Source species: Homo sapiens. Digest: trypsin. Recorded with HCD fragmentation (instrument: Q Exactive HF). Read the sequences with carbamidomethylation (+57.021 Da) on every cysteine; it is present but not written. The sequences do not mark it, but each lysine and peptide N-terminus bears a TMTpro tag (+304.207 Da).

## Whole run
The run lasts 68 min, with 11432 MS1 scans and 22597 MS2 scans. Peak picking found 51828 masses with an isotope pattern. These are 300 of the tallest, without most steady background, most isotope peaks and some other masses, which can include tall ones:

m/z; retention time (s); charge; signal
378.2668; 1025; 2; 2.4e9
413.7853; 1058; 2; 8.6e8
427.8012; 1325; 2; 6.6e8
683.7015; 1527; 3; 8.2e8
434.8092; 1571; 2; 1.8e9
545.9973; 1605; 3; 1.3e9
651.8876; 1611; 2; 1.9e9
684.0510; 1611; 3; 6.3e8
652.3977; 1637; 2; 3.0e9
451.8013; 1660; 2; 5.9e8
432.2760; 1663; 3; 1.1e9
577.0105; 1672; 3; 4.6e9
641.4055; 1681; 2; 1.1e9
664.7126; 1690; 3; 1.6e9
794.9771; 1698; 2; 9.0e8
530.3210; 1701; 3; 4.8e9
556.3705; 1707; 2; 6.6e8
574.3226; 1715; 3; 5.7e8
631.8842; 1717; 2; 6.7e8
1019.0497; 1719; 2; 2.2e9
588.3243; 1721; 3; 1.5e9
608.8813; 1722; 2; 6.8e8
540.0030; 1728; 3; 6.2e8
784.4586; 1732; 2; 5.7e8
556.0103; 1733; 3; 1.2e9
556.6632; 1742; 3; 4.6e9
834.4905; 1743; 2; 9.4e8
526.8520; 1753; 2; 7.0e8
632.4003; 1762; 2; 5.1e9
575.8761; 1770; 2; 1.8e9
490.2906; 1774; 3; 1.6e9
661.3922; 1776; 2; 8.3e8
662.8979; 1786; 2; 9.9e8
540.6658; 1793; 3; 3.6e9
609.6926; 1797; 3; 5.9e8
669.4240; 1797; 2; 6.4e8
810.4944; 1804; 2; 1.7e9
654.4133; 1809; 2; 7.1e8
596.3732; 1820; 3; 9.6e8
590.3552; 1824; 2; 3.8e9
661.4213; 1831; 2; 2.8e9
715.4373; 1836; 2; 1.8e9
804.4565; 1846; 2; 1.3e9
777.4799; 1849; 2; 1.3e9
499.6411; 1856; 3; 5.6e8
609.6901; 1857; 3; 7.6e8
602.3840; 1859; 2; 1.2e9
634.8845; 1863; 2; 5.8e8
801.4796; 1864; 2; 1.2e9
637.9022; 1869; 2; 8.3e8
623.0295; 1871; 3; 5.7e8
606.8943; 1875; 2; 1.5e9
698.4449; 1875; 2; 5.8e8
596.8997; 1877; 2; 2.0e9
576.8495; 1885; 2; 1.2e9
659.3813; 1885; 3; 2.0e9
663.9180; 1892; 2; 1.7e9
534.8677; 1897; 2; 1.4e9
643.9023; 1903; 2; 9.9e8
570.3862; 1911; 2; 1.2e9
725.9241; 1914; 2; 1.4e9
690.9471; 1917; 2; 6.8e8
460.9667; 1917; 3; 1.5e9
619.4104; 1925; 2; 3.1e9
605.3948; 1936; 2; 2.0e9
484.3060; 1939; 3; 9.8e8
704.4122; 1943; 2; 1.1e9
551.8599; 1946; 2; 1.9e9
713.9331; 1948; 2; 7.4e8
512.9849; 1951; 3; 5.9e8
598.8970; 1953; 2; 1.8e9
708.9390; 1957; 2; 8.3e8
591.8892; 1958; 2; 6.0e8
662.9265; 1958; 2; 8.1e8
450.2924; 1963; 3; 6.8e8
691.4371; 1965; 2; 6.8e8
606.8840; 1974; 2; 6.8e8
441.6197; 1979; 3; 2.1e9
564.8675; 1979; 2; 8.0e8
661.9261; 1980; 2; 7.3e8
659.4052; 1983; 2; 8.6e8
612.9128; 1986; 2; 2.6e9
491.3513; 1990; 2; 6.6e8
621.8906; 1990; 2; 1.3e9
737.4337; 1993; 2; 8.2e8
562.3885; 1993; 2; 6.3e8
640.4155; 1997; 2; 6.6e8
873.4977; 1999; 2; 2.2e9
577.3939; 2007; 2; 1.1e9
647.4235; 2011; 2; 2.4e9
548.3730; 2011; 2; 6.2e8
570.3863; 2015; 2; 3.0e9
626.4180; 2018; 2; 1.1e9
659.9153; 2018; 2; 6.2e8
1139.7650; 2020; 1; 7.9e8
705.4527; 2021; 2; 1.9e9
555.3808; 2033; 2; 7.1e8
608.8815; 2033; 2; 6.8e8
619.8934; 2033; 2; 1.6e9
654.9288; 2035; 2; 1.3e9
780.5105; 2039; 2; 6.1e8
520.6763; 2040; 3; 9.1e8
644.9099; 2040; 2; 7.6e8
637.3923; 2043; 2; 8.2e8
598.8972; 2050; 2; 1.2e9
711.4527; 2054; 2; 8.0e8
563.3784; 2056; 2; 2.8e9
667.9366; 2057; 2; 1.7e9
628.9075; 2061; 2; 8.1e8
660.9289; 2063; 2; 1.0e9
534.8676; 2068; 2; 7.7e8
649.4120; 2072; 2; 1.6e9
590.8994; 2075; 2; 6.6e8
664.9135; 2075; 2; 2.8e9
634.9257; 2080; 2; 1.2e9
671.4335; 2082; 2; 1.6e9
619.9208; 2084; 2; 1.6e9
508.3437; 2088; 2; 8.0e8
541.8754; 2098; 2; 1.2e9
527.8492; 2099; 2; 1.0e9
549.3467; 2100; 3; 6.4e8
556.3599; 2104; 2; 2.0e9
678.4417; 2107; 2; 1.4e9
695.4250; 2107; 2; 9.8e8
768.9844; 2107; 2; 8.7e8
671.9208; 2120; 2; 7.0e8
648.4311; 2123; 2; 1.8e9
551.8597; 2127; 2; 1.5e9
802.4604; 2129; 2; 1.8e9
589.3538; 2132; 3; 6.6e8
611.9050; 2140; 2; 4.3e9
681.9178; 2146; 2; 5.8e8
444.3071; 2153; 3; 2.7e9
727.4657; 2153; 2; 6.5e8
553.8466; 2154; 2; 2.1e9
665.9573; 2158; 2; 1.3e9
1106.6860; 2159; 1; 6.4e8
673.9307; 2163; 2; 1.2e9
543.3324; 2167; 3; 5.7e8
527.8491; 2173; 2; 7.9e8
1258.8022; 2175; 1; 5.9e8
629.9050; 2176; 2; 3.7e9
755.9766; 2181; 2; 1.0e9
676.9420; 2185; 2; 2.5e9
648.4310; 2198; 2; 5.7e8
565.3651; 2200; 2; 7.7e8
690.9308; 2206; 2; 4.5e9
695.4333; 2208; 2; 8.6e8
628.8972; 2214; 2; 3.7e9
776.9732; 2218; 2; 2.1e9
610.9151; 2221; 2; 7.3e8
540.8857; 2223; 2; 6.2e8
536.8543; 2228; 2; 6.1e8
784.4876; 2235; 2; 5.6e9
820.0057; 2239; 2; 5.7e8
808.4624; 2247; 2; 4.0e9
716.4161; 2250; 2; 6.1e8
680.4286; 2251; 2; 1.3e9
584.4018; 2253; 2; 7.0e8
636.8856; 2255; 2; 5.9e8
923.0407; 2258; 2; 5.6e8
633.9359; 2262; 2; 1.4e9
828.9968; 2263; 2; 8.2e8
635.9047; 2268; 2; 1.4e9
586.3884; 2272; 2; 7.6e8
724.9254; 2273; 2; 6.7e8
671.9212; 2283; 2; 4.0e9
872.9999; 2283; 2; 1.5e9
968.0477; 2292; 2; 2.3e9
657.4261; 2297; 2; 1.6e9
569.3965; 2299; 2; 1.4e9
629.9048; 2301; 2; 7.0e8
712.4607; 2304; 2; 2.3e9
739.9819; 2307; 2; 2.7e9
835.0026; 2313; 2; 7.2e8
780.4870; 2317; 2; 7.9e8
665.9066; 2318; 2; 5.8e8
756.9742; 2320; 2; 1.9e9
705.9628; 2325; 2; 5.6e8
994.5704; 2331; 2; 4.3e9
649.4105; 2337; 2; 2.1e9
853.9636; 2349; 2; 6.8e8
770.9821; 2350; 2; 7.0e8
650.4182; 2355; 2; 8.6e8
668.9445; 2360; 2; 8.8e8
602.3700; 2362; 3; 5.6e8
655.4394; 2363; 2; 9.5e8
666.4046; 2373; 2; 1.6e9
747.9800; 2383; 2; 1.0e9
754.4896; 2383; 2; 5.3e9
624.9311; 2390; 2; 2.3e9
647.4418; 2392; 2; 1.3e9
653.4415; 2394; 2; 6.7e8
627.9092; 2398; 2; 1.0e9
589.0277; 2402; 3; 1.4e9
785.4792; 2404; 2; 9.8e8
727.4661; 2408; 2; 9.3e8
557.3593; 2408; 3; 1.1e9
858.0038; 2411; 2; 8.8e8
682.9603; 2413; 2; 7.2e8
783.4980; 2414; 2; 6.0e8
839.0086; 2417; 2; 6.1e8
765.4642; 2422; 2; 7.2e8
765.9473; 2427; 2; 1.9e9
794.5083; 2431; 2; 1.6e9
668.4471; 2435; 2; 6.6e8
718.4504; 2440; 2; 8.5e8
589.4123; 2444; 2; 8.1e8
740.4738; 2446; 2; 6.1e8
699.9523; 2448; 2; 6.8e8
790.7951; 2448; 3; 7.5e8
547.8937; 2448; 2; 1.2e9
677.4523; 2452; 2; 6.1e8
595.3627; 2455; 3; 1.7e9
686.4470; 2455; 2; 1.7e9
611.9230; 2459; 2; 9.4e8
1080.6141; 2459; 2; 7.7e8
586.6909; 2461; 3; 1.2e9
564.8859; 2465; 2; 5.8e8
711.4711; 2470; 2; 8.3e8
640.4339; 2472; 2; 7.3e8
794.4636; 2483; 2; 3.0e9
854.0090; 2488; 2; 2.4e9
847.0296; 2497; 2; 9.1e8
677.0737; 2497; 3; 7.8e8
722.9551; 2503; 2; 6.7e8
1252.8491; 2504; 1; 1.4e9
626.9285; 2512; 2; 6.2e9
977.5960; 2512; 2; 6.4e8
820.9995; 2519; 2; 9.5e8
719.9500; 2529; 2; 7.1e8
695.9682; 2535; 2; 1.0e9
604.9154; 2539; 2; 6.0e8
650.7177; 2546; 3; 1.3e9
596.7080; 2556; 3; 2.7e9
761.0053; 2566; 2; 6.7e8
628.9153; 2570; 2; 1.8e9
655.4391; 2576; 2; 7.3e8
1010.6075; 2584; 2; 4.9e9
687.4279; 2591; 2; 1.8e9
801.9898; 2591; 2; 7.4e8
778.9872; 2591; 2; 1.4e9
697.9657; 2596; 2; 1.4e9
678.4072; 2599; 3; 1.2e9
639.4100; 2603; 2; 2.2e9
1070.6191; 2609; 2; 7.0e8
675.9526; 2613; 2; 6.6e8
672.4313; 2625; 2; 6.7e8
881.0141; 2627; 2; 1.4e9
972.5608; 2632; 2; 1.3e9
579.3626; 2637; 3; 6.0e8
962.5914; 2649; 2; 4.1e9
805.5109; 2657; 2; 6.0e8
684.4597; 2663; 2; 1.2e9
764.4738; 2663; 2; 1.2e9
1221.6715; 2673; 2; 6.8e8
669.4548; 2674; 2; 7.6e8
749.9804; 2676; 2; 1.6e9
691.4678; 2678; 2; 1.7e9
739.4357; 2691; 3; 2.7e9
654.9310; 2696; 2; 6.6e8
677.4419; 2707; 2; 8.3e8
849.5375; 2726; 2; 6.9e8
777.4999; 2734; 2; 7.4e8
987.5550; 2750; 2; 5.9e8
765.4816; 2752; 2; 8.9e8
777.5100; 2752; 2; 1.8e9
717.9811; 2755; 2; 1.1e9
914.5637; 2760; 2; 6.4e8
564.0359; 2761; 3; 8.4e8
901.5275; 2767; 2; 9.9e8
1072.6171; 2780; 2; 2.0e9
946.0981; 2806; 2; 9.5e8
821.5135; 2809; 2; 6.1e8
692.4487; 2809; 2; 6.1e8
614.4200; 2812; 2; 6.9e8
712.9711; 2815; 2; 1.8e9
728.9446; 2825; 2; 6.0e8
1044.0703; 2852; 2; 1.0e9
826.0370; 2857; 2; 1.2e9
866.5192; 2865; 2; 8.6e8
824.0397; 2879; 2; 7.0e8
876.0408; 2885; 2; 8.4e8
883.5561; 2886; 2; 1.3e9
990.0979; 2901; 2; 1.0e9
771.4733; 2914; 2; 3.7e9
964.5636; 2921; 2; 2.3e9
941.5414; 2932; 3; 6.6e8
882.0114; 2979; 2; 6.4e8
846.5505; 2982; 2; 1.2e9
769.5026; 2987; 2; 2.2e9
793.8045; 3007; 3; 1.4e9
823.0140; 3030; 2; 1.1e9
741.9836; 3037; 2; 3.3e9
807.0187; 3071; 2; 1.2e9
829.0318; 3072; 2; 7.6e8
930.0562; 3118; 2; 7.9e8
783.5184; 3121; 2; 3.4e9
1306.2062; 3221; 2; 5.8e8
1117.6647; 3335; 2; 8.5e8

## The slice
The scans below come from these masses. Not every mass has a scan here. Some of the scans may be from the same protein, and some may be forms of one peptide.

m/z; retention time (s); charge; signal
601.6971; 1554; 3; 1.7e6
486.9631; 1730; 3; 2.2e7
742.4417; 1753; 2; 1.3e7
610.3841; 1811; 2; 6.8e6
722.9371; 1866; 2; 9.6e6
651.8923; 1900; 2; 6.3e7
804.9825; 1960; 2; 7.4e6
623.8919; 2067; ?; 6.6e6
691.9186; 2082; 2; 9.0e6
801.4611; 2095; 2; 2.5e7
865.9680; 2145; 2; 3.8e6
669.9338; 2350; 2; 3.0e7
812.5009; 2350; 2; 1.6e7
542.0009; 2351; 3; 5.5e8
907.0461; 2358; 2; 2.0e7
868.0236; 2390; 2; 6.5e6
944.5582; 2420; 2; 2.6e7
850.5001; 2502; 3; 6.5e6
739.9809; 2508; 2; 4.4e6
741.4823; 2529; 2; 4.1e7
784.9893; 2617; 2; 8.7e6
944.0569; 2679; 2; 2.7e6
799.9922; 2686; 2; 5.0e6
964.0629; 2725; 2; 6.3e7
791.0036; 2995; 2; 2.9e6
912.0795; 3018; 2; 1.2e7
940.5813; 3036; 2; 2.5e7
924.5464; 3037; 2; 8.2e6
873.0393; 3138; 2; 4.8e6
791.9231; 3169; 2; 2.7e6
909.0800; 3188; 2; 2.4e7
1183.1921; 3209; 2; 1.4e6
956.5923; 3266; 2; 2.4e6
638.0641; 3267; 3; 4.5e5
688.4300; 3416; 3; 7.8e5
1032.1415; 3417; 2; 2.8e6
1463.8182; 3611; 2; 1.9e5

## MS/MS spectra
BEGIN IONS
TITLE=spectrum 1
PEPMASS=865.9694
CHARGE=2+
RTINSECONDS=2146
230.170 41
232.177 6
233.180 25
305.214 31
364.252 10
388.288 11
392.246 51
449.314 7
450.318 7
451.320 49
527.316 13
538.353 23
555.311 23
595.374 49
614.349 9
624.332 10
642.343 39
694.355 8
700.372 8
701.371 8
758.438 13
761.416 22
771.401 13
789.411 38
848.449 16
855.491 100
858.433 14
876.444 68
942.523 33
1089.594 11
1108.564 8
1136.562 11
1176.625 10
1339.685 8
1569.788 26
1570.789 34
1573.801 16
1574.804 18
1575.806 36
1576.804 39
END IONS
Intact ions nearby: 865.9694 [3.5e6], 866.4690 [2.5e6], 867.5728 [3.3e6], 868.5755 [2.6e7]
Assignments: 451.320: y1 +K | 538.353: y2 +S | 595.374: y3 +G | 758.438: y4 +Y | 855.491: y5 +P | 942.523: y6 +S | 1089.594: y7 +F | 1176.625: y8 +S | 1339.685: y9 +Y | 392.246: b1 +S | 555.311: b2 +Y | 642.343: b3 +S | 789.411: b4 +F | 876.444: b5 +S | 1136.562: b7 +PY | 624.332: b3-H2O | 771.401: b4-H2O | 858.433: b5-H2O | 364.252: a1 | 527.316: a2 | 614.349: a3 | 761.416: a4 | 848.449: a5 | 1108.564: a7 | 305.214: tag ion
Putative peptide: SYSFSPYGSK (0.99)
Source protein: Zinc finger protein 609 (ZNF609, O15014)

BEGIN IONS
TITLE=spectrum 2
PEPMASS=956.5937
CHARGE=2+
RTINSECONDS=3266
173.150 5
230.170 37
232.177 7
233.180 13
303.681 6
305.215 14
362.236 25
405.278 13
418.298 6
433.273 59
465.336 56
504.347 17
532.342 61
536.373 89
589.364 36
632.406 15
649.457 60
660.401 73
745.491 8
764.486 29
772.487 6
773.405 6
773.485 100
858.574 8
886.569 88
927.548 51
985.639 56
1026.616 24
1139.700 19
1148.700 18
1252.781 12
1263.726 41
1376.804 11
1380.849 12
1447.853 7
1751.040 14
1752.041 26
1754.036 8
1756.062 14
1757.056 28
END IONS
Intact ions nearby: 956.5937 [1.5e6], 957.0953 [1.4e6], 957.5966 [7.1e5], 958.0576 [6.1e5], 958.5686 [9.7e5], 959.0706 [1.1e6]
Assignments: 927.548: y5 | 1026.616: y6 +V | 1139.700: y7 +L | 1252.781: y8 +L | 1380.849: y10 +GA | 362.236: b1 +G | 433.273: b2 +A | 532.342: b3 +V | 589.364: b4 +G | 660.401: b5 +A | 773.485: b6 +L | 886.569: b7 +L | 985.639: b8 +V | 405.278: a2 | 504.347: a3 | 632.406: a5 | 745.491: a6 | 858.574: a7 | 305.215: tag ion
Putative peptide: GAVGALLVFDLTK (0.99)
Source protein: Ras-related protein Rab-25 (RAB25, P57735)

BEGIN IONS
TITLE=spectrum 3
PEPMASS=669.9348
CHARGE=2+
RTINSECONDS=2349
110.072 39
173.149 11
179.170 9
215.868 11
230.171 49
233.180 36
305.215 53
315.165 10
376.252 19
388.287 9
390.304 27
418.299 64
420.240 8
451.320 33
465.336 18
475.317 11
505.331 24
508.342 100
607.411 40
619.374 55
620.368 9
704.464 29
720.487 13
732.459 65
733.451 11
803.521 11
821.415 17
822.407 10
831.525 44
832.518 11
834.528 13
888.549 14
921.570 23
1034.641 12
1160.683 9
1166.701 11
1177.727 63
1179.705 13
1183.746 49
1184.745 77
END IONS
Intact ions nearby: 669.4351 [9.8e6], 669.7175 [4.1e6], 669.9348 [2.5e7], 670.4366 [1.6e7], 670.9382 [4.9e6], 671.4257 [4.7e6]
Assignments: 451.320: y1 +K | 508.342: y2 +G | 607.411: y3 +V | 720.487: y4 +L | 921.570: y6 +SN | 418.299: b1 +L | 505.331: b2 +S | 619.374: b3 +N | 732.459: b4 +L | 831.525: b5 +V | 888.549: b6 +G | 390.304: a1 | 704.464: a4 | 315.165: int SNL | 305.215: tag ion
Putative peptide: LSNLVGK (0.99)
Source protein: Mediator of RNA polymerase II transcription subunit 27 (MED27, Q6P2C8)

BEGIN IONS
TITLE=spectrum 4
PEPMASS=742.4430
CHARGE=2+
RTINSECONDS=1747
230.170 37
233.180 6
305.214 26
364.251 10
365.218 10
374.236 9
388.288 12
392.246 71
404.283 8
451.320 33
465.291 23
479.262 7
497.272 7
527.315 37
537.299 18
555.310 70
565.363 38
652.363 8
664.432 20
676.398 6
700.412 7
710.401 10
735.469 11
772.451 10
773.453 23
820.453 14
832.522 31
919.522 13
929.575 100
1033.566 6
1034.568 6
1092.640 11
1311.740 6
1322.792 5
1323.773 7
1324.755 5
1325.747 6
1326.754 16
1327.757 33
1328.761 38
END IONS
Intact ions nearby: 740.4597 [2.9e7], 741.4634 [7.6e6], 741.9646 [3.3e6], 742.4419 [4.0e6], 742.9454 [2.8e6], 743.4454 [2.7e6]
Assignments: 451.320: y1 +K | 565.363: y2 +N | 664.432: y3 +V | 735.469: y4 +A | 832.522: y5 +P | 929.575: y6 +P | 465.291: y6++ | 1092.640: y7 +Y | 392.246: b1 +S | 555.310: b2 +Y | 652.363: b3 +P | 820.453: b5 +PA | 919.522: b6 +V | 1033.566: b7 +N | 537.299: b2-H2O | 364.251: a1 | 527.315: a2 | 365.218: int PPAV | 479.262: int PPAVN | 305.214: tag ion | 1034.568: b7 iso1
Putative peptide: SYPPAVNK (0.99)
Source protein: Isoform 2 of NADH dehydrogenase [ubiquinone] flavoprotein 3, mitochondrial (NDUFV3, P56181-2)

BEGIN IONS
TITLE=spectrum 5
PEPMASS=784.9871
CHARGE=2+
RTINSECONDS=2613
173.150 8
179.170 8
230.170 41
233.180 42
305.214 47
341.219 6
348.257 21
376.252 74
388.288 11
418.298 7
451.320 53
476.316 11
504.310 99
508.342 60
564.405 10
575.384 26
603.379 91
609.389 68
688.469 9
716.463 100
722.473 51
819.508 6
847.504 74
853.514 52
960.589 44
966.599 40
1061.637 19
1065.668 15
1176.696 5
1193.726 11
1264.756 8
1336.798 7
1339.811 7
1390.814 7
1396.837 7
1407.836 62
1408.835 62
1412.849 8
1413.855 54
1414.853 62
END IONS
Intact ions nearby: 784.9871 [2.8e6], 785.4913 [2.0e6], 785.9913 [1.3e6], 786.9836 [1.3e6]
Assignments: 451.320: y1 +K | 508.342: y2 +G | 609.389: y3 +T | 722.473: y4 +L | 853.514: y5 +M | 966.599: y6 +L | 1065.668: y7 +V | 1193.726: y8 +Q | 376.252: b1 +A | 504.310: b2 +Q | 603.379: b3 +V | 716.463: b4 +L | 847.504: b5 +M | 960.589: b6 +L | 1061.637: b7 +T | 1176.696: y8-NH3 | 348.257: a1 | 476.316: a2 | 575.384: a3 | 688.469: a4 | 819.508: a5 | 341.219: int QVL | 305.214: tag ion
Putative peptide: AQVLMLTGK (0.99)
Source protein: Tetratricopeptide repeat protein 5 (TTC5, Q8N0Z6)

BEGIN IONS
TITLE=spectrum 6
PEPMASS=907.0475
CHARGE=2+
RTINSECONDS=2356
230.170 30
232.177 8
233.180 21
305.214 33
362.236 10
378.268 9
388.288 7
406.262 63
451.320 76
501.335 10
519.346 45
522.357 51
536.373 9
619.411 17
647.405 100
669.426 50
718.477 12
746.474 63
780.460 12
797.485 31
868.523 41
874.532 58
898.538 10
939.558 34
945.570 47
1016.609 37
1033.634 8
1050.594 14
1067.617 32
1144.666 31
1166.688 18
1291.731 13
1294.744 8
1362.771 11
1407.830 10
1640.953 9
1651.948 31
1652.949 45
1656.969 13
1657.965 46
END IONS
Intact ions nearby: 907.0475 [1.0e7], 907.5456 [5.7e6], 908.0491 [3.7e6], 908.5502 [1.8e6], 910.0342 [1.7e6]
Assignments: 451.320: y1 +K | 522.357: y2 +A | 669.426: y3 +F | 797.485: y4 +Q | 868.523: y5 +A | 939.558: y6 +A | 1067.617: y7 +Q | 1166.688: y8 +V | 1294.744: y9 +Q | 1407.830: y10 +L | 406.262: b1 +T | 519.346: b2 +L | 647.405: b3 +Q | 746.474: b4 +V | 874.532: b5 +Q | 945.570: b6 +A | 1016.609: b7 +A | 1144.666: b8 +Q | 1291.731: b9 +F | 1362.771: b10 +A | 780.460: y4-NH3 | 1050.594: y7-NH3 | 501.335: b2-H2O | 378.268: a1 | 619.411: a3 | 718.477: a4 | 898.538: prec-NH3++ | 305.214: tag ion
Putative peptide: TLQVQAAQFAK (0.99)
Source protein: Biogenesis of lysosome-related organelles complex 1 subunit 1 (BLOC1S1, P78537)

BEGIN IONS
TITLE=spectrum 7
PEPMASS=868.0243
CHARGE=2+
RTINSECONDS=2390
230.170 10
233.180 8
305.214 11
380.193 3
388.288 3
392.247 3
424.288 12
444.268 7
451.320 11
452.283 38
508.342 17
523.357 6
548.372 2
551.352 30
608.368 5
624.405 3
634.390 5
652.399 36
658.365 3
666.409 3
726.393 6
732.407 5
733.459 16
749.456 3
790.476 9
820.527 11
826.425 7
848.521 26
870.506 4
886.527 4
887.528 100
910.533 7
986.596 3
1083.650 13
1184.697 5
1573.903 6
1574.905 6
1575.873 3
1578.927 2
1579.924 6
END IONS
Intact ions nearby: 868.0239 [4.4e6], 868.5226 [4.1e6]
Assignments: 451.320: y1 +K | 508.342: y2 +G | 733.459: y4 +PQ | 790.476: y5 +G | 887.528: y6 +P | 444.268: y6++ | 986.596: y7 +V | 1083.650: y8 +P | 1184.697: y9 +T | 452.283: b1 +F | 551.352: b2 +V | 652.399: b3 +T | 749.456: b4 +P | 848.521: b5 +V | 870.506: y6-NH3 | 634.390: b3-H2O | 424.288: a1 | 523.357: a2 | 624.405: a3 | 820.527: a5 | 380.193: int PGPQ | 305.214: tag ion
Putative peptide: FVTPVPGPQGK (0.99)
Source protein: Zinc finger protein 609 (ZNF609, O15014)

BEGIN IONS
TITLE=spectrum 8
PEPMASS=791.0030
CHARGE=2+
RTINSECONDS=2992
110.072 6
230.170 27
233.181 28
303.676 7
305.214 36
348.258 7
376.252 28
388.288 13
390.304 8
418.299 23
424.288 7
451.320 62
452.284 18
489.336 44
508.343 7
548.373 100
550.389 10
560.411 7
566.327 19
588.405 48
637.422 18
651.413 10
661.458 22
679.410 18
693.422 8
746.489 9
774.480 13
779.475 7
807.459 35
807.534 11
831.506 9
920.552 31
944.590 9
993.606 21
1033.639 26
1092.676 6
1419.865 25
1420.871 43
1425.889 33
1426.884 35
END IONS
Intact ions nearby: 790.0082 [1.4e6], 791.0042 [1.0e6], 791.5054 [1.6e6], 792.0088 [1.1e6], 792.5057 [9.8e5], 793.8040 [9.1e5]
Assignments: 451.320: y1 +K | 550.389: y2 +V | 637.422: y3 +S | 807.534: y5 +GL | 993.606: y6 +W | 1092.676: y7 +V | 376.252: b1 +A | 489.336: b2 +L | 588.405: b3 +V | 774.480: b4 +W | 831.506: b5 +G | 944.590: b6 +L | 348.258: a1 | 560.411: a3 | 746.489: a4 | 305.214: tag ion
Putative peptide: ALVWGLSVK (0.99)
Source protein: Developmentally-regulated GTP-binding protein 1 (DRG1, Q9Y295)

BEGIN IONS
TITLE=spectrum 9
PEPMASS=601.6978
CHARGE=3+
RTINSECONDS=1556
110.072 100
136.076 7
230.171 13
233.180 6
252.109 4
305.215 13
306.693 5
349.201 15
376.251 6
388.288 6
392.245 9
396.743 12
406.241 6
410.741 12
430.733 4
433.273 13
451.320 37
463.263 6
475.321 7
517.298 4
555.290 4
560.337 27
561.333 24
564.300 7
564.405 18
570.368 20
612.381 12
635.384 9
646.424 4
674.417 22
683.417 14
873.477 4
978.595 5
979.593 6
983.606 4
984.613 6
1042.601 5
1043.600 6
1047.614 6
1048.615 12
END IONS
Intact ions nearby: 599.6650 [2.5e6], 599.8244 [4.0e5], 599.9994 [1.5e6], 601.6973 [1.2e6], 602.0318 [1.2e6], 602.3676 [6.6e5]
Assignments: 451.320: y1 +K | 564.405: y2 +I | 433.273: b1 +Q | 561.333: b2 +Q | 674.417: b3 +L | 406.241: b4++ +H | 463.263: b5++ +N | 555.290: b7-NH3++ | 646.424: a3 | 252.109: int HN | 110.072: Imm-H | 305.215: tag ion
Putative peptide: QQLHNSNIIK (0.99)
Source protein: TATA element modulatory factor (TMF1, P82094)

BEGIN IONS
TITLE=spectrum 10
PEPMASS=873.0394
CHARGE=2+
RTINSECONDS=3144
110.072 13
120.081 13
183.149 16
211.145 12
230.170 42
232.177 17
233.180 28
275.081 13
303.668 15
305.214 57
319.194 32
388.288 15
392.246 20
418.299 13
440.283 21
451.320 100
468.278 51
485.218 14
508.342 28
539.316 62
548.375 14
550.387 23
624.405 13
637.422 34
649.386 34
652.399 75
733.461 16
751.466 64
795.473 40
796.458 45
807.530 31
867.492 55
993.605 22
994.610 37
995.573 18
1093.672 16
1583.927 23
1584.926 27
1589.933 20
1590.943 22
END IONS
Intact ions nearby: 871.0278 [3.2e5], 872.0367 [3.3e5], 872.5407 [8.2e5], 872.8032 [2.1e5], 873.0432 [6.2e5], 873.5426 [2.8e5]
Assignments: 451.320: y1 +K | 550.387: y2 +V | 637.422: y3 +S | 807.530: y5 +GL | 993.605: y6 +W | 468.278: b1 +Y | 539.316: b2 +A | 652.399: b3 +L | 751.466: b4 +V | 733.461: b4-H2O | 440.283: a1 | 624.405: a3 | 305.214: tag ion | 994.610: y6 iso1
Putative peptide: YALVWGLSVK at M+1 (0.99)
Source protein: Developmentally-regulated GTP-binding protein 1 (DRG1, Q9Y295)

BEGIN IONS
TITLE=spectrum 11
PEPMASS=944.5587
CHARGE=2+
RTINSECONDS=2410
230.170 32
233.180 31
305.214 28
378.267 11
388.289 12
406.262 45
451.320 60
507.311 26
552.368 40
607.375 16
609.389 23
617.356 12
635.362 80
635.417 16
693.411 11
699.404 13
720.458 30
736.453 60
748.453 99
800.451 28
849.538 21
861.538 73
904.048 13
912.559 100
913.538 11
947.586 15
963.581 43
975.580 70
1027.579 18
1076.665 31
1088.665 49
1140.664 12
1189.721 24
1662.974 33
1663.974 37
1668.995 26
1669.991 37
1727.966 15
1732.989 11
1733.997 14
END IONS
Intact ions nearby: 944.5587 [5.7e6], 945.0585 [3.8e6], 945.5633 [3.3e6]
Assignments: 451.320: y1 +K | 552.368: y2 +T | 699.404: y3 +M[+15.9949] | 800.451: y4 +T | 913.538: y5 +I | 1027.579: y6 +N | 1140.664: y7 +I | 406.262: b1 +T | 507.311: b2 +T | 748.453: b4 +QI | 861.538: b5 +I | 975.580: b6 +N | 1088.665: b7 +I | 1189.721: b8 +T | 736.453: y4-CH4SO | 849.538: y5-CH4SO | 963.581: y6-CH4SO | 1076.665: y7-CH4SO | 617.356: b3-H2O | 378.267: a1 | 607.375: a3 | 720.458: a4 | 947.586: a6 | 912.559: prec-CH4SO++ | 305.214: tag ion
Putative peptide: TTQIINITM[+15.9949]TK (0.99)
Source protein: Nuclear mitotic apparatus protein 1 (NUMA1, Q14980)

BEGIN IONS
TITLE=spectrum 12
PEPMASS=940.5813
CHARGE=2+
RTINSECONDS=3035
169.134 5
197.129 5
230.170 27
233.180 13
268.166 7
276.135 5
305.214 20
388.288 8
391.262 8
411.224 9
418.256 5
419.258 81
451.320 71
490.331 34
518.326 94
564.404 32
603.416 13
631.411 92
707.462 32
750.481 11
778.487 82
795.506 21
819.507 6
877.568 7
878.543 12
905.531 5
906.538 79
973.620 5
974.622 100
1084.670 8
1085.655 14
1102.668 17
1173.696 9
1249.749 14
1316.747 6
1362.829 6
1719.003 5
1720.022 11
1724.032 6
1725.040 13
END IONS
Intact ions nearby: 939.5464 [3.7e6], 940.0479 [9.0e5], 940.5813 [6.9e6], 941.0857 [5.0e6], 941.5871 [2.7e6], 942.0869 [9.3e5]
Assignments: 451.320: y1 +K | 564.404: y2 +L | 707.462: y3 +E[+14.0157] | 877.568: y5 +VA | 974.622: y6 +P | 1249.749: y8 +FQ | 1362.829: y9 +I | 419.258: b1 +N | 518.326: b2 +V | 631.411: b3 +I | 906.538: b5 +FQ | 1102.668: b7 +PV | 1173.696: b8 +A | 1316.747: b9 +E[+14.0157] | 1084.670: y7-H2O | 1085.655: y7-NH3 | 391.262: a1 | 490.331: a2 | 603.416: a3 | 878.543: a5 | 169.134: int PV-CO | 197.129: int PV | 268.166: int PVA | 276.135: int FQ | 411.224: int PVAE[+14.0157] | 305.214: tag ion
Putative peptide: NVIFQPVAE[+14.0157]LK (0.90)
Source protein: ATP-dependent 6-phosphofructokinase, platelet type (PFKP, Q01813)

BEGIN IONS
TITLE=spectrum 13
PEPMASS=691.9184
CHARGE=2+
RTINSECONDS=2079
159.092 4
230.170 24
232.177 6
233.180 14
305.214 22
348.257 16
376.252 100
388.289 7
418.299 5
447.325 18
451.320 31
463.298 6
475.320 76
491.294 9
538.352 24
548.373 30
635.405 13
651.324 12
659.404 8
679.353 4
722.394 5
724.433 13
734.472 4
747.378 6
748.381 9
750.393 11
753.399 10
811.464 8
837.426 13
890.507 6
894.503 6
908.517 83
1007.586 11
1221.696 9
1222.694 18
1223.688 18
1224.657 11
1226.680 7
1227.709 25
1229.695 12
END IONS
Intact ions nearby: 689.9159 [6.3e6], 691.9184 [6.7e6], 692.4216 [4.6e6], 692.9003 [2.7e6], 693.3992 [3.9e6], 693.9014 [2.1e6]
Assignments: 451.320: y1 +K | 538.352: y2 +S | 724.433: y3 +W | 811.464: y4 +S | 908.517: y5 +P | 1007.586: y6 +V | 376.252: b1 +A | 475.320: b2 +V | 659.404: b4 +PS | 890.507: y5-H2O | 348.257: a1 | 447.325: a2 | 159.092: Imm-W | 305.214: tag ion
Putative peptide: AVPSWSK (0.99)
Source protein: Serine/threonine-protein phosphatase 2A activator (PTPA, Q15257)

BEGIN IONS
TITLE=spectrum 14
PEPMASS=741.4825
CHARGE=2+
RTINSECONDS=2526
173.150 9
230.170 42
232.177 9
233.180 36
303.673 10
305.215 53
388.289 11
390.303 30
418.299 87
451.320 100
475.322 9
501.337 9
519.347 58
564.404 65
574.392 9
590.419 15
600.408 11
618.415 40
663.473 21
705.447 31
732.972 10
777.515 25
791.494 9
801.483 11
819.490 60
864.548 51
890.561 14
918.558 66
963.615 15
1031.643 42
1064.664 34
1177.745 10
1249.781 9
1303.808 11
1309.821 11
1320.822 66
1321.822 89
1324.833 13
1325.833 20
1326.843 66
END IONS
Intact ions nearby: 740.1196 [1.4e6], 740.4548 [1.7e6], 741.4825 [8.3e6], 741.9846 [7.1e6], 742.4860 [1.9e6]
Assignments: 451.320: y1 +K | 564.404: y2 +L | 663.473: y3 +V | 777.515: y4 +N | 864.548: y5 +S | 963.615: y6 +V | 1064.664: y7 +T | 418.299: b1 +L | 519.347: b2 +T | 618.415: b3 +V | 705.447: b4 +S | 819.490: b5 +N | 918.558: b6 +V | 1031.643: b7 +L | 501.337: b2-H2O | 600.408: b3-H2O | 801.483: b5-H2O | 390.303: a1 | 590.419: a3 | 791.494: a5 | 890.561: a6 | 732.972: prec-NH3++ | 305.215: tag ion
Putative peptide: LTVSNVLK (0.99)
Source protein: Transferrin receptor protein 1 (TFRC, P02786)

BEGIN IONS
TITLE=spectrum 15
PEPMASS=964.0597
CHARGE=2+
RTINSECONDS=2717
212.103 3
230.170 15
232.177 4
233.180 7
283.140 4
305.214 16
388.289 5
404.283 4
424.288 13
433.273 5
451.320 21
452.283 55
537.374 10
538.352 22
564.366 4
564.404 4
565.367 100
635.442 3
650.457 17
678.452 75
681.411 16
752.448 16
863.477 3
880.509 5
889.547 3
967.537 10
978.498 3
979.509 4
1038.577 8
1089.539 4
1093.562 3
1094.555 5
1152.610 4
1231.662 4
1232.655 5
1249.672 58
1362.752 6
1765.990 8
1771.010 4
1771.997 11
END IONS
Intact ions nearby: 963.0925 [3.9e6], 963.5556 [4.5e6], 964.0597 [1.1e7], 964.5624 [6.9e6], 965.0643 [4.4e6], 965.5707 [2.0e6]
Assignments: 451.320: y1 +K | 538.352: y2 +S | 681.411: y3 +E[+14.0157] | 752.448: y4 +A | 880.509: y5 +Q | 967.537: y6 +S | 1038.577: y7 +A | 1152.610: y8 +N | 1249.672: y9 +P | 1362.752: y10 +I | 452.283: b1 +F | 565.367: b2 +L | 678.452: b3 +I | 889.547: b5 +PN | 863.477: y5-NH3 | 1231.662: y9-H2O | 1232.655: y9-NH3 | 424.288: a1 | 537.374: a2 | 650.457: a3 | 212.103: int PN | 283.140: int PNA | 305.214: tag ion
Putative peptide: FLIPNASQAE[+14.0157]SK (0.90)
Source protein: 14-3-3 protein zeta/delta (YWHAZ, P63104)

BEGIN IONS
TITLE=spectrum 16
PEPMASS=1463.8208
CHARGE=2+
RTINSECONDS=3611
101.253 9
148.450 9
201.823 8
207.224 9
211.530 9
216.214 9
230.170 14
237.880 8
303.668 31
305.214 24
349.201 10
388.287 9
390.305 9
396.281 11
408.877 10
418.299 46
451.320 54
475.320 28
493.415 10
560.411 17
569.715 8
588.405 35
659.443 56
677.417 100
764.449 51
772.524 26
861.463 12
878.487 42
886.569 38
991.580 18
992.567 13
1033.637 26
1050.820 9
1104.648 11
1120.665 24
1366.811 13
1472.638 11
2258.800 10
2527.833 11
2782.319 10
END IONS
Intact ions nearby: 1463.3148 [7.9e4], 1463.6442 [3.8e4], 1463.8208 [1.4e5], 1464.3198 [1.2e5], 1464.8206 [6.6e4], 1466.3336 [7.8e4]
Assignments: 451.320: y1 +K | 677.417: y3 +PE | 764.449: y4 +S | 878.487: y5 +N | 991.580: y6 +L | 418.299: b1 +L | 475.320: b2 +G | 588.405: b3 +L | 659.443: b4 +A | 772.524: b5 +L | 886.569: b6 +N | 1033.637: b7 +F | 1120.665: b8 +S | 1366.811: b10 +VF | 861.463: y5-NH3 | 390.305: a1 | 560.411: a3 | 305.214: tag ion
Putative peptide: LGLALNFSVFYYEILNSPEK at M+1 (0.99)
Source protein: 14-3-3 protein zeta/delta (YWHAZ, P63104) (or a close relative)

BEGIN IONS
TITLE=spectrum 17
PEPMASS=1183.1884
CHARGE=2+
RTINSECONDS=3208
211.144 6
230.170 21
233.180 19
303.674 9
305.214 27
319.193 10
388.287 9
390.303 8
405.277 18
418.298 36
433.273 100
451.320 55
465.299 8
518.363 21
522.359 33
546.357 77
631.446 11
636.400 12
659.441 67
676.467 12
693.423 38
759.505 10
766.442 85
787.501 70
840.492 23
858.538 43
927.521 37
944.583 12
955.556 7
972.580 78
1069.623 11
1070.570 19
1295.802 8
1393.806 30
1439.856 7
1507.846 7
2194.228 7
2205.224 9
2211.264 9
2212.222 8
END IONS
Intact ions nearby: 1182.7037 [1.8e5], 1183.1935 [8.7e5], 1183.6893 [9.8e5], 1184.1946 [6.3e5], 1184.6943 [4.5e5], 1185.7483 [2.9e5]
Assignments: 451.320: y1 +K | 522.359: y2 +A | 636.400: y3 +N | 693.423: y4 +G | 840.492: y5 +F | 927.521: y6 +S | 1393.806: y10 | 1507.846: y11 +N | 433.273: b1 +Q | 546.357: b2 +L | 659.441: b3 +L | 787.501: b4 +Q | 858.538: b5 +A | 972.580: b6 +N | 1069.623: b7 +P | 1295.802: b9 +IL | 955.556: b6-NH3 | 405.277: a1 | 518.363: a2 | 631.446: a3 | 759.505: a4 | 944.583: a6 | 211.144: int PI | 305.214: tag ion
Putative peptide: QLLQANPILE[+14.0157]SFGNAK (0.90)
Source protein: Myosin-10 (MYH10, P35580)

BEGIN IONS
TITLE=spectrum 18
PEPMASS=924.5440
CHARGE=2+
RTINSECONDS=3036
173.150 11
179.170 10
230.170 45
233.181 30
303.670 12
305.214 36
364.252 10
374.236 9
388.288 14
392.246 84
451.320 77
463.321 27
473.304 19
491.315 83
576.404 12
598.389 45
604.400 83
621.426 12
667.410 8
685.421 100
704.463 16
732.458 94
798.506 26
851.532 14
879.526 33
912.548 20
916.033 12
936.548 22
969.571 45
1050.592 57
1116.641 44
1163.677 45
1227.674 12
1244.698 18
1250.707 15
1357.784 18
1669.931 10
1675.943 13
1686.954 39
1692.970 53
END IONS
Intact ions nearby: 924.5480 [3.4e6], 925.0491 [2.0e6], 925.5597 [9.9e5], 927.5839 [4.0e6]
Assignments: 451.320: y1 +K | 598.389: y2 +F | 685.421: y3 +S | 798.506: y4 +I | 912.548: y5 +N | 969.571: y6 +G | 1116.641: y7 +F | 1244.698: y8 +Q | 1357.784: y9 +L | 392.246: b1 +S | 491.315: b2 +V | 604.400: b3 +L | 732.458: b4 +Q | 879.526: b5 +F | 936.548: b6 +G | 1050.592: b7 +N | 1163.677: b8 +I | 1250.707: b9 +S | 667.410: y3-H2O | 1227.674: y8-NH3 | 473.304: b2-H2O | 364.252: a1 | 463.321: a2 | 576.404: a3 | 704.463: a4 | 851.532: a5 | 916.033: prec-NH3++ | 305.214: tag ion
Putative peptide: SVLQFGNISFK (0.99)
Source protein: Myosin-10 (MYH10, P35580)

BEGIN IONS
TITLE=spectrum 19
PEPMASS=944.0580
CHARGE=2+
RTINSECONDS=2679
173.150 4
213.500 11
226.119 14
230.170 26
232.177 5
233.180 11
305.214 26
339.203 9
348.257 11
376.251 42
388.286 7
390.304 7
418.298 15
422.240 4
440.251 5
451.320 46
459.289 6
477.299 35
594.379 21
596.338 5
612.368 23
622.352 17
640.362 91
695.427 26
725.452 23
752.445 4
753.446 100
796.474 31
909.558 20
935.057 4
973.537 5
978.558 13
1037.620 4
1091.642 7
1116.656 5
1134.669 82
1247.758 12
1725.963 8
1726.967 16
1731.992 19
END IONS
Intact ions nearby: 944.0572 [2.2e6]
Assignments: 451.320: y1 +K | 594.379: y2 +E[+14.0157] | 695.427: y3 +T | 796.474: y4 +T | 909.558: y5 +L | 1037.620: y6 +Q | 1134.669: y7 +P | 1247.758: y8 +L | 376.251: b1 +A | 477.299: b2 +T | 640.362: b3 +Y | 753.446: b4 +L | 978.558: b6 +PQ | 1091.642: b7 +L | 1116.656: y7-H2O | 459.289: b2-H2O | 622.352: b3-H2O | 348.257: a1 | 612.368: a3 | 725.452: a4 | 935.057: prec-H2O++ | 226.119: int PQ | 339.203: int LPQ | 440.251: int PQLT | 305.214: tag ion
Putative peptide: ATYLPQLTTE[+14.0157]K (0.90)
Source protein: Short/branched chain specific acyl-CoA dehydrogenase, mitochondrial (ACADSB, P45954)

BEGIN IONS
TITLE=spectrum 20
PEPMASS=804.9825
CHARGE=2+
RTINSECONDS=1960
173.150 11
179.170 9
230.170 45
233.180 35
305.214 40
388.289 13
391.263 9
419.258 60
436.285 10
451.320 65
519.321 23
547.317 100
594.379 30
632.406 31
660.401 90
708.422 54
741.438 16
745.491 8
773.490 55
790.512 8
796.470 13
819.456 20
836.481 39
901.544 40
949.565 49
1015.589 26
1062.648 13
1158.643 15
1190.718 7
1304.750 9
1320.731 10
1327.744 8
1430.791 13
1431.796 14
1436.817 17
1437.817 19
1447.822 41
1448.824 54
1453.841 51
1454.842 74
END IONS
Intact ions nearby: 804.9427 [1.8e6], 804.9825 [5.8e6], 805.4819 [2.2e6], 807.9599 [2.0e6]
Assignments: 451.320: y1 +K | 594.379: y2 +E[+14.0157] | 708.422: y3 +N | 836.481: y4 +Q | 949.565: y5 +L | 1062.648: y6 +I | 1190.718: y7 +Q | 419.258: b1 +N | 547.317: b2 +Q | 660.401: b3 +I | 773.490: b4 +L | 901.544: b5 +Q | 1015.589: b6 +N | 1158.643: b7 +E[+14.0157] | 819.456: y4-NH3 | 391.263: a1 | 519.321: a2 | 632.406: a3 | 745.491: a4 | 796.470: prec-NH3++ | 305.214: tag ion
Putative peptide: NQILQNE[+14.0157]K (0.90)
Source protein: Myosin-10 (MYH10, P35580)

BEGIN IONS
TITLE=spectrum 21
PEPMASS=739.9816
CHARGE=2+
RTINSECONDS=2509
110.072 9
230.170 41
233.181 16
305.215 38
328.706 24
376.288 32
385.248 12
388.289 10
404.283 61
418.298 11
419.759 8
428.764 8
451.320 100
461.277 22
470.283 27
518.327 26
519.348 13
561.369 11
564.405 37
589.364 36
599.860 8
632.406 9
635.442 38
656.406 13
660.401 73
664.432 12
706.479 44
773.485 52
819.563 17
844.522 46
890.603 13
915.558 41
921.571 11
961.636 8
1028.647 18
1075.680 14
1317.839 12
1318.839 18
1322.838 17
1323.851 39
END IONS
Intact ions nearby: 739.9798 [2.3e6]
Assignments: 451.320: y1 +K | 564.405: y2 +I | 635.442: y3 +A | 706.479: y4 +A | 819.563: y5 +I | 890.603: y6 +A | 961.636: y7 +A | 1075.680: y8 +N | 404.283: b1 +V | 518.327: b2 +N | 589.364: b3 +A | 660.401: b4 +A | 773.485: b5 +I | 844.522: b6 +A | 915.558: b7 +A | 1028.647: b8 +I | 376.288: a1 | 561.369: a3 | 632.406: a4 | 305.215: tag ion
Putative peptide: VNAAIAAIK (0.99)
Source protein: Tubulin alpha-4A chain (TUBA4A, P68366)

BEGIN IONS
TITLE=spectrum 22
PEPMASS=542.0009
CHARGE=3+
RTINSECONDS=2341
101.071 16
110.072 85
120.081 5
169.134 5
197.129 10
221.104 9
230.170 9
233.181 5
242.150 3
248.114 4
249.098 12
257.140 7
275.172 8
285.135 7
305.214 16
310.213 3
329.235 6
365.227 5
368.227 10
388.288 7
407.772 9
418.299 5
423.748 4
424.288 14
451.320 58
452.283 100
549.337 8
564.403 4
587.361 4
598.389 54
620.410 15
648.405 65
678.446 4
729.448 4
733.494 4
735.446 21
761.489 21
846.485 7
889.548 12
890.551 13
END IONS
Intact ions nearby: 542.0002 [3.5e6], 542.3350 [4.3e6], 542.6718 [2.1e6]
Assignments: 451.320: y1 +K | 598.389: y2 +F | 735.446: y3 +H | 368.227: y3++ | 452.283: b1 +F | 549.337: b2 +P | 648.405: b3 +V | 761.489: b4 +I | 889.548: b5 +Q | 846.485: y4-NH3 | 423.748: y4-NH3++ | 424.288: a1 | 620.410: a3 | 733.494: a4 | 169.134: int PV-CO | 197.129: int PV | 242.150: int IQ | 257.140: int HF-CO | 285.135: int HF | 310.213: int PVI | 101.071: Imm-Q | 110.072: Imm-H | 120.081: Imm-F | 305.214: tag ion | 890.551: b5 iso1
Putative peptide: FPVIQHFK (0.99)
Source protein: Serine/threonine-protein phosphatase 2A activator (PTPA, Q15257)

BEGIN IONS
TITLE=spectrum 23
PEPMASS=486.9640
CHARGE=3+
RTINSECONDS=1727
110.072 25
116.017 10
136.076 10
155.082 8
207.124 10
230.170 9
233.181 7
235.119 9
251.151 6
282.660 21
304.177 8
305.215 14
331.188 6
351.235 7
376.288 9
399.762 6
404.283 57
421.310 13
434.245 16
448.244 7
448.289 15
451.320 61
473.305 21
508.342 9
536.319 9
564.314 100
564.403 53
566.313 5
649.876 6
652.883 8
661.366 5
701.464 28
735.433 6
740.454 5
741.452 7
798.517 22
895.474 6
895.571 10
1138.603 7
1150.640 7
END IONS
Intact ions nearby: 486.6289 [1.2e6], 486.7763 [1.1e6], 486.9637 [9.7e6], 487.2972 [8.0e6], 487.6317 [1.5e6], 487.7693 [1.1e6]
Assignments: 451.320: y1 +K | 564.403: y2 +L | 701.464: y3 +H | 351.235: y3++ | 798.517: y4 +P | 399.762: y4++ | 895.571: y5 +P | 448.289: y5++ | 404.283: b1 +V | 564.314: b2 +C | 661.366: b3 +P | 895.474: b5 +PH | 448.244: b5++ | 376.288: a1 | 536.319: a2 | 207.124: int PH-CO | 235.119: int PH | 251.151: int HL | 110.072: Imm-H | 305.215: tag ion
Putative peptide: VCPPHLK (0.99)
Source protein: Nuclear mitotic apparatus protein 1 (NUMA1, Q14980)

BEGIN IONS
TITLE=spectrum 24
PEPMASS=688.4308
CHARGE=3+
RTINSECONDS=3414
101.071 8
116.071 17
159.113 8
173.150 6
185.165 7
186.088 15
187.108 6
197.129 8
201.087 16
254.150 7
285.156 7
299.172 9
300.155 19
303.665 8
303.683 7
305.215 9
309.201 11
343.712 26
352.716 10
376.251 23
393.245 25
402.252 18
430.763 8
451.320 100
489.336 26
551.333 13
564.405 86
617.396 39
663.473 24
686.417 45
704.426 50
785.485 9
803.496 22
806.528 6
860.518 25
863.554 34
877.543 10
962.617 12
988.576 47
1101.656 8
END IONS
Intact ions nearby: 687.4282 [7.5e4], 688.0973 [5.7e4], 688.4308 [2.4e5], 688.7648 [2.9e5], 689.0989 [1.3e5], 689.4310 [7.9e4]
Assignments: 451.320: y1 +K | 564.405: y2 +L | 663.473: y3 +V | 806.528: y4 +E[+14.0157] | 863.554: y5 +G | 962.617: y6 +V | 376.251: b1 +A | 489.336: b2 +L | 617.396: b3 +Q | 704.426: b4 +S | 803.496: b5 +V | 860.518: b6 +G | 988.576: b7 +Q | 1101.656: b8 +I | 686.417: b4-H2O | 785.485: b5-H2O | 159.113: int SV-CO | 186.088: int GQ | 187.108: int SV | 201.087: int GE[+14.0157] | 285.156: int VGQ | 299.172: int GQI | 300.155: int VGE[+14.0157] | 101.071: Imm-Q | 305.215: tag ion
Putative peptide: ALQSVGQIVGE[+14.0157]VLK (0.90)
Source protein: 26S proteasome regulatory subunit 10B (PSMC6, P62333)

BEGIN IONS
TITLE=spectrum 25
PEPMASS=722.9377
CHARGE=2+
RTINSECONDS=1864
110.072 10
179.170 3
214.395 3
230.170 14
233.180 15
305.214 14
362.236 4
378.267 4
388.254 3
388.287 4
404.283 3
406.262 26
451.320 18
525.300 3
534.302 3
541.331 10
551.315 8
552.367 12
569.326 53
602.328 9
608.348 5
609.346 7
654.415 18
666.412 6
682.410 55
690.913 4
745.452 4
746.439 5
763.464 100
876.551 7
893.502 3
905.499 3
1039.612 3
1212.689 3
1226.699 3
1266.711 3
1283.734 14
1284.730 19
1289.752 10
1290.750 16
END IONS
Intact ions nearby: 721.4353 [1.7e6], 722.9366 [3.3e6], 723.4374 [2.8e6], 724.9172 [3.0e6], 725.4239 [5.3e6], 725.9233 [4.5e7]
Assignments: 451.320: y1 +K | 552.367: y2 +T | 666.412: y3 +N | 763.464: y4 +P | 876.551: y5 +I | 1039.612: y6 +Y | 406.262: b1 +T | 569.326: b2 +Y | 682.410: b3 +I | 893.502: b5 +PN | 745.452: y4-H2O | 746.439: y4-NH3 | 551.315: b2-H2O | 378.267: a1 | 541.331: a2 | 654.415: a3 | 305.214: tag ion
Putative peptide: TYIPNTK (0.99)
Source protein: Calcium-binding and coiled-coil domain-containing protein 1 (CALCOCO1, Q9P1Z2)

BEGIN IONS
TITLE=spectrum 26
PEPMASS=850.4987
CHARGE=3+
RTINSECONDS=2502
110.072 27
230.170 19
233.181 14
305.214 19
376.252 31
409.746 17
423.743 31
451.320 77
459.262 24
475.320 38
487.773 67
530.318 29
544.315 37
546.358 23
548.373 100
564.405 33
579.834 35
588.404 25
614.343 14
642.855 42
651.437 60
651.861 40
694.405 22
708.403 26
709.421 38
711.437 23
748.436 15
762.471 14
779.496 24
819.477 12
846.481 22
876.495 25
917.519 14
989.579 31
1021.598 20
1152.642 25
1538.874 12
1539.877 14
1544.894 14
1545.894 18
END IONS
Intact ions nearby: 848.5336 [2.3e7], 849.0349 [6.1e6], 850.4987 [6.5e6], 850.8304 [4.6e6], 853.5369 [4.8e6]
Assignments: 451.320: y1 +K | 564.405: y2 +L | 651.437: y3 +S | 779.496: y4 +Q | 1021.598: y6 +NQ | 546.358: b2 +LQ | 709.421: b3 +Y | 846.481: b4 +H | 423.743: b4++ | 917.519: b5 +A | 459.262: b5++ | 487.773: b6++ +G | 544.315: b7++ +L | 579.834: b8++ +A | 651.861: b10++ +SG | 708.403: b11++ +L | 762.471: y4-NH3 | 614.343: b9-H2O++ | 642.855: b10-H2O++ | 110.072: Imm-H | 305.214: tag ion
Putative peptide: LQYHAGLASGLLNQQSLK (0.99)
Source protein: Mediator of RNA polymerase II transcription subunit 27 (MED27, Q6P2C8)

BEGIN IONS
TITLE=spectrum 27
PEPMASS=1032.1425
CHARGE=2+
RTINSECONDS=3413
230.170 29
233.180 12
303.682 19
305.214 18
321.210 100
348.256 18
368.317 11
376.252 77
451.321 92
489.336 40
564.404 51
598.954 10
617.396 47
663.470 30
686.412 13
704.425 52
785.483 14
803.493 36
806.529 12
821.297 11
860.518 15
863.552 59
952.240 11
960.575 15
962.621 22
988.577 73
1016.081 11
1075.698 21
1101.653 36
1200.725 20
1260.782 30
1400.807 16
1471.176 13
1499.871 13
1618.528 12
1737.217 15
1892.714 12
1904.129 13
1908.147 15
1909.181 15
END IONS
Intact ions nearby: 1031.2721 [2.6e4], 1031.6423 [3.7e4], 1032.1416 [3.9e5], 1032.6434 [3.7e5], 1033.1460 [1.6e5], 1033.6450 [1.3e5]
The same neutral mass as scan 24, at another charge and at about the same time. The peaks in common include that scan's b7, b8, y1, y2, y3, y4, y5 and y6.
Assignments: 451.321: y1 +K | 564.404: y2 +L | 663.470: y3 +V | 806.529: y4 +E[+14.0157] | 863.552: y5 +G | 962.621: y6 +V | 1075.698: y7 +I | 1260.782: y9 +GQ | 376.252: b1 +A | 489.336: b2 +L | 617.396: b3 +Q | 704.425: b4 +S | 803.493: b5 +V | 860.518: b6 +G | 988.577: b7 +Q | 1101.653: b8 +I | 1200.725: b9 +V | 1400.807: b11 +GE[+14.0157] | 1499.871: b12 +V | 686.412: b4-H2O | 785.483: b5-H2O | 348.256: a1 | 960.575: a7 | 305.214: tag ion
Putative peptide: ALQSVGQIVGE[+14.0157]VLK (0.90)
Source protein: 26S proteasome regulatory subunit 10B (PSMC6, P62333)

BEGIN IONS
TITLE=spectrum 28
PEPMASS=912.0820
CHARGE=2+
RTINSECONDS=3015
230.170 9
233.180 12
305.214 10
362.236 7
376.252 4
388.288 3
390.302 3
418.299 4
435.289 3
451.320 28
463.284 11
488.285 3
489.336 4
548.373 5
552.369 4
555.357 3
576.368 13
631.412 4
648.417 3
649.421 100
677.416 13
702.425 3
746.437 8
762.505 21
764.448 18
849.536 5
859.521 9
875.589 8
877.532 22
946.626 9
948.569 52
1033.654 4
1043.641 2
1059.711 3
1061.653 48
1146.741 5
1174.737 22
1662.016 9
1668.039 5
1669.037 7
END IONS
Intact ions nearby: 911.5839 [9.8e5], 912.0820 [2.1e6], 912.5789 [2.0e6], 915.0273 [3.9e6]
Assignments: 451.320: y1 +K | 552.369: y2 +T | 649.421: y3 +P | 762.505: y4 +L | 875.589: y5 +L | 946.626: y6 +A | 1059.711: y7 +L | 1146.741: y8 +S | 362.236: b1 +G | 463.284: b2 +T | 576.368: b3 +L | 677.416: b4 +T | 764.448: b5 +S | 877.532: b6 +L | 948.569: b7 +A | 1061.653: b8 +L | 1174.737: b9 +L | 631.412: y3-H2O | 746.437: b5-H2O | 859.521: b6-H2O | 1043.641: b8-H2O | 435.289: a2 | 548.373: a3 | 849.536: a6 | 1033.654: a8 | 305.214: tag ion
Putative peptide: GTLTSLALLPTK (0.99)
Source protein: WD repeat-containing protein 81 (WDR81, Q562E7)

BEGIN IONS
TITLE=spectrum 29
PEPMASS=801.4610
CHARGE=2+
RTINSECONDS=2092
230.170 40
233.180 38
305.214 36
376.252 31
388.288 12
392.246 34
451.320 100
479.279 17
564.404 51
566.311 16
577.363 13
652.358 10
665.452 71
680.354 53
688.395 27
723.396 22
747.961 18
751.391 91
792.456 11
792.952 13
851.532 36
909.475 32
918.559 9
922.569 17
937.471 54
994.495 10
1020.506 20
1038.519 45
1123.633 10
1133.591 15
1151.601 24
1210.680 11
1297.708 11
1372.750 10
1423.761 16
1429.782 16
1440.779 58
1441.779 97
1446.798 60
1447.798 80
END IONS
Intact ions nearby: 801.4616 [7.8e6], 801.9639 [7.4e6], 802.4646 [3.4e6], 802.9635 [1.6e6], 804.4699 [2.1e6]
Assignments: 451.320: y1 +K | 564.404: y2 +L | 665.452: y3 +T | 851.532: y4 +W | 922.569: y5 +A | 1210.680: y8 +SSN | 392.246: b1 +S | 479.279: b2 +S | 566.311: b3 +S | 680.354: b4 +N | 751.391: b5 +A | 937.471: b6 +W | 1038.519: b7 +T | 1151.601: b8 +L | 1020.506: b7-H2O | 1133.591: b8-H2O | 652.358: a4 | 723.396: a5 | 909.475: a6 | 792.456: prec-H2O++ | 792.952: prec-NH3++ | 305.214: tag ion
Putative peptide: SSSNAWTLK (0.99)
Source protein: Phosphoinositide 3-kinase regulatory subunit 4 (PIK3R4, Q99570)

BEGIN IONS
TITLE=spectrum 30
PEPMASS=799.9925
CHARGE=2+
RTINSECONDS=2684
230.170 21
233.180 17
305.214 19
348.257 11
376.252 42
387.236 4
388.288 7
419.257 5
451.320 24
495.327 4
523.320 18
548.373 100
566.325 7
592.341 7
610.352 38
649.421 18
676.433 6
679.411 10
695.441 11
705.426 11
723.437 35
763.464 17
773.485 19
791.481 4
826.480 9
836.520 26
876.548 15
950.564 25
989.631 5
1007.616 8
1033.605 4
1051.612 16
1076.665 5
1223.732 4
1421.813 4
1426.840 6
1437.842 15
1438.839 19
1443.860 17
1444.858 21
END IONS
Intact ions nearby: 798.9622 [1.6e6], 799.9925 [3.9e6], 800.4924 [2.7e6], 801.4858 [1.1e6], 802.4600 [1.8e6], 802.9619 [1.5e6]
Assignments: 451.320: y1 +K | 548.373: y2 +P | 649.421: y3 +T | 763.464: y4 +N | 876.548: y5 +L | 989.631: y6 +I | 1076.665: y7 +S | 1223.732: y8 +F | 376.252: b1 +A | 523.320: b2 +F | 610.352: b3 +S | 723.437: b4 +I | 836.520: b5 +L | 950.564: b6 +N | 1051.612: b7 +T | 592.341: b3-H2O | 705.426: b4-H2O | 1033.605: b7-H2O | 348.257: a1 | 695.441: a4 | 791.481: prec-NH3++ | 305.214: tag ion
Putative peptide: AFSILNTPK (0.99)
Source protein: Nuclear mitotic apparatus protein 1 (NUMA1, Q14980)

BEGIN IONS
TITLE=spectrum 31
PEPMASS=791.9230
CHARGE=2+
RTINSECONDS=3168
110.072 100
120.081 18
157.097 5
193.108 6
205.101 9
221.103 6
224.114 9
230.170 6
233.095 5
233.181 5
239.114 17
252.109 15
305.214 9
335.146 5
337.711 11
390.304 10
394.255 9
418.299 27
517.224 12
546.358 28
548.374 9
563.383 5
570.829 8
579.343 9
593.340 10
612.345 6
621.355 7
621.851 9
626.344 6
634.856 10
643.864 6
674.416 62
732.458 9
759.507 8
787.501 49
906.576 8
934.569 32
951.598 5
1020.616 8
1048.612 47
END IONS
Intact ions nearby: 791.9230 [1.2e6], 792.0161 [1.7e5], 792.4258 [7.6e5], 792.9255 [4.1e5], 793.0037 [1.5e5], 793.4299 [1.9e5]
Assignments: no assignments
Putative peptide: not identified

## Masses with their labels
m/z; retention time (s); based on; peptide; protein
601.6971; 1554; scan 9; QQLHNSNIIK; TMF1
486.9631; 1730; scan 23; VCPPHLK; NUMA1
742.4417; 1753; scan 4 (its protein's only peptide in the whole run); SYPPAVNK; NDUFV3 (rests on one peptide)
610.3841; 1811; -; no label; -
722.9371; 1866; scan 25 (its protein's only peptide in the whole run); TYIPNTK; CALCOCO1 (rests on one peptide)
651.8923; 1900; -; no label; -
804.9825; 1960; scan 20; NQILQNE[+14.0157]K; MYH10
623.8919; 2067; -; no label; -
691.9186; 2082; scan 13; AVPSWSK; PTPA
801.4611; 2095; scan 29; SSSNAWTLK; PIK3R4
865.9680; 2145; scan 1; SYSFSPYGSK; ZNF609
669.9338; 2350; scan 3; LSNLVGK; MED27
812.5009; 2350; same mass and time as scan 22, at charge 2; FPVIQHFK; PTPA
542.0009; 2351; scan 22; FPVIQHFK; PTPA
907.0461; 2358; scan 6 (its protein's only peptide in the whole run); TLQVQAAQFAK; BLOC1S1 (rests on one peptide)
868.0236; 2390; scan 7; FVTPVPGPQGK; ZNF609
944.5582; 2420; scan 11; TTQIINITM[+15.9949]TK; NUMA1
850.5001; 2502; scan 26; LQYHAGLASGLLNQQSLK; MED27
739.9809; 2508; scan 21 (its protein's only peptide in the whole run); VNAAIAAIK; TUBA4A (rests on one peptide)
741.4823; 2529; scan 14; LTVSNVLK; TFRC
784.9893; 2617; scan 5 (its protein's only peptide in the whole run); AQVLMLTGK; TTC5 (rests on one peptide)
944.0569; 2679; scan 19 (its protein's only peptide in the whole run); ATYLPQLTTE[+14.0157]K; ACADSB (rests on one peptide)
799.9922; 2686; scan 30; AFSILNTPK; NUMA1
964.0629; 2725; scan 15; FLIPNASQAE[+14.0157]SK; YWHAZ
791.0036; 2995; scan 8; ALVWGLSVK; DRG1
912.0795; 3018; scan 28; GTLTSLALLPTK; WDR81
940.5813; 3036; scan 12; NVIFQPVAE[+14.0157]LK; PFKP
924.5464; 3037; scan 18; SVLQFGNISFK; MYH10
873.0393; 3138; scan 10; YALVWGLSVK at M+1; DRG1
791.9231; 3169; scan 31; no label; -
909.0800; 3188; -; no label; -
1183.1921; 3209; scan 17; QLLQANPILE[+14.0157]SFGNAK; MYH10
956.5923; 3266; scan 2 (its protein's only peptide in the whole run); GAVGALLVFDLTK; RAB25 (rests on one peptide)
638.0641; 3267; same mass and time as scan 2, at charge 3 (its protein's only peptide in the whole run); GAVGALLVFDLTK; RAB25 (rests on one peptide)
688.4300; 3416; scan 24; ALQSVGQIVGE[+14.0157]VLK; PSMC6
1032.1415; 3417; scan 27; ALQSVGQIVGE[+14.0157]VLK; PSMC6
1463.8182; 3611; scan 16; LGLALNFSVFYYEILNSPEK at M+1; YWHAZ (or a close relative)

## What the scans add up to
- Scans 1 and 7: 2 peptides of Zinc finger protein 609 (ZNF609, O15014). These scans cover residues 74-84 and 1263-1272 of its 1411 residues.
- Scans 3 and 26: 2 peptides of Mediator of RNA polymerase II transcription subunit 27 (MED27, Q6P2C8). These scans cover residues 73-79 and 117-134 of its 311 residues.
- Scans 8 and 10: 2 peptides of Developmentally-regulated GTP-binding protein 1 (DRG1, Q9Y295). These scans cover residues 335-344 of its 367 residues.
- Scans 11, 23 and 30: 3 peptides of Nuclear mitotic apparatus protein 1 (NUMA1, Q14980). These scans cover residues 1811-1821, 1929-1935 and 2049-2057 of its 2115 residues.
- Scans 13 and 22: 2 peptides of Serine/threonine-protein phosphatase 2A activator (PTPA, Q15257). These scans cover residues 315-321 and 338-345 of its 358 residues.
- Scans 15 and 16: 2 peptides of 14-3-3 protein zeta/delta (YWHAZ, P63104). These scans cover residues 104-115 and 168-187 of its 245 residues. 1 of the peptides could also come from a close relative.
- Scans 17, 18 and 20: 3 peptides of Myosin-10 (MYH10, P35580). These scans cover residues 217-232, 352-362 and 938-945 of its 1976 residues.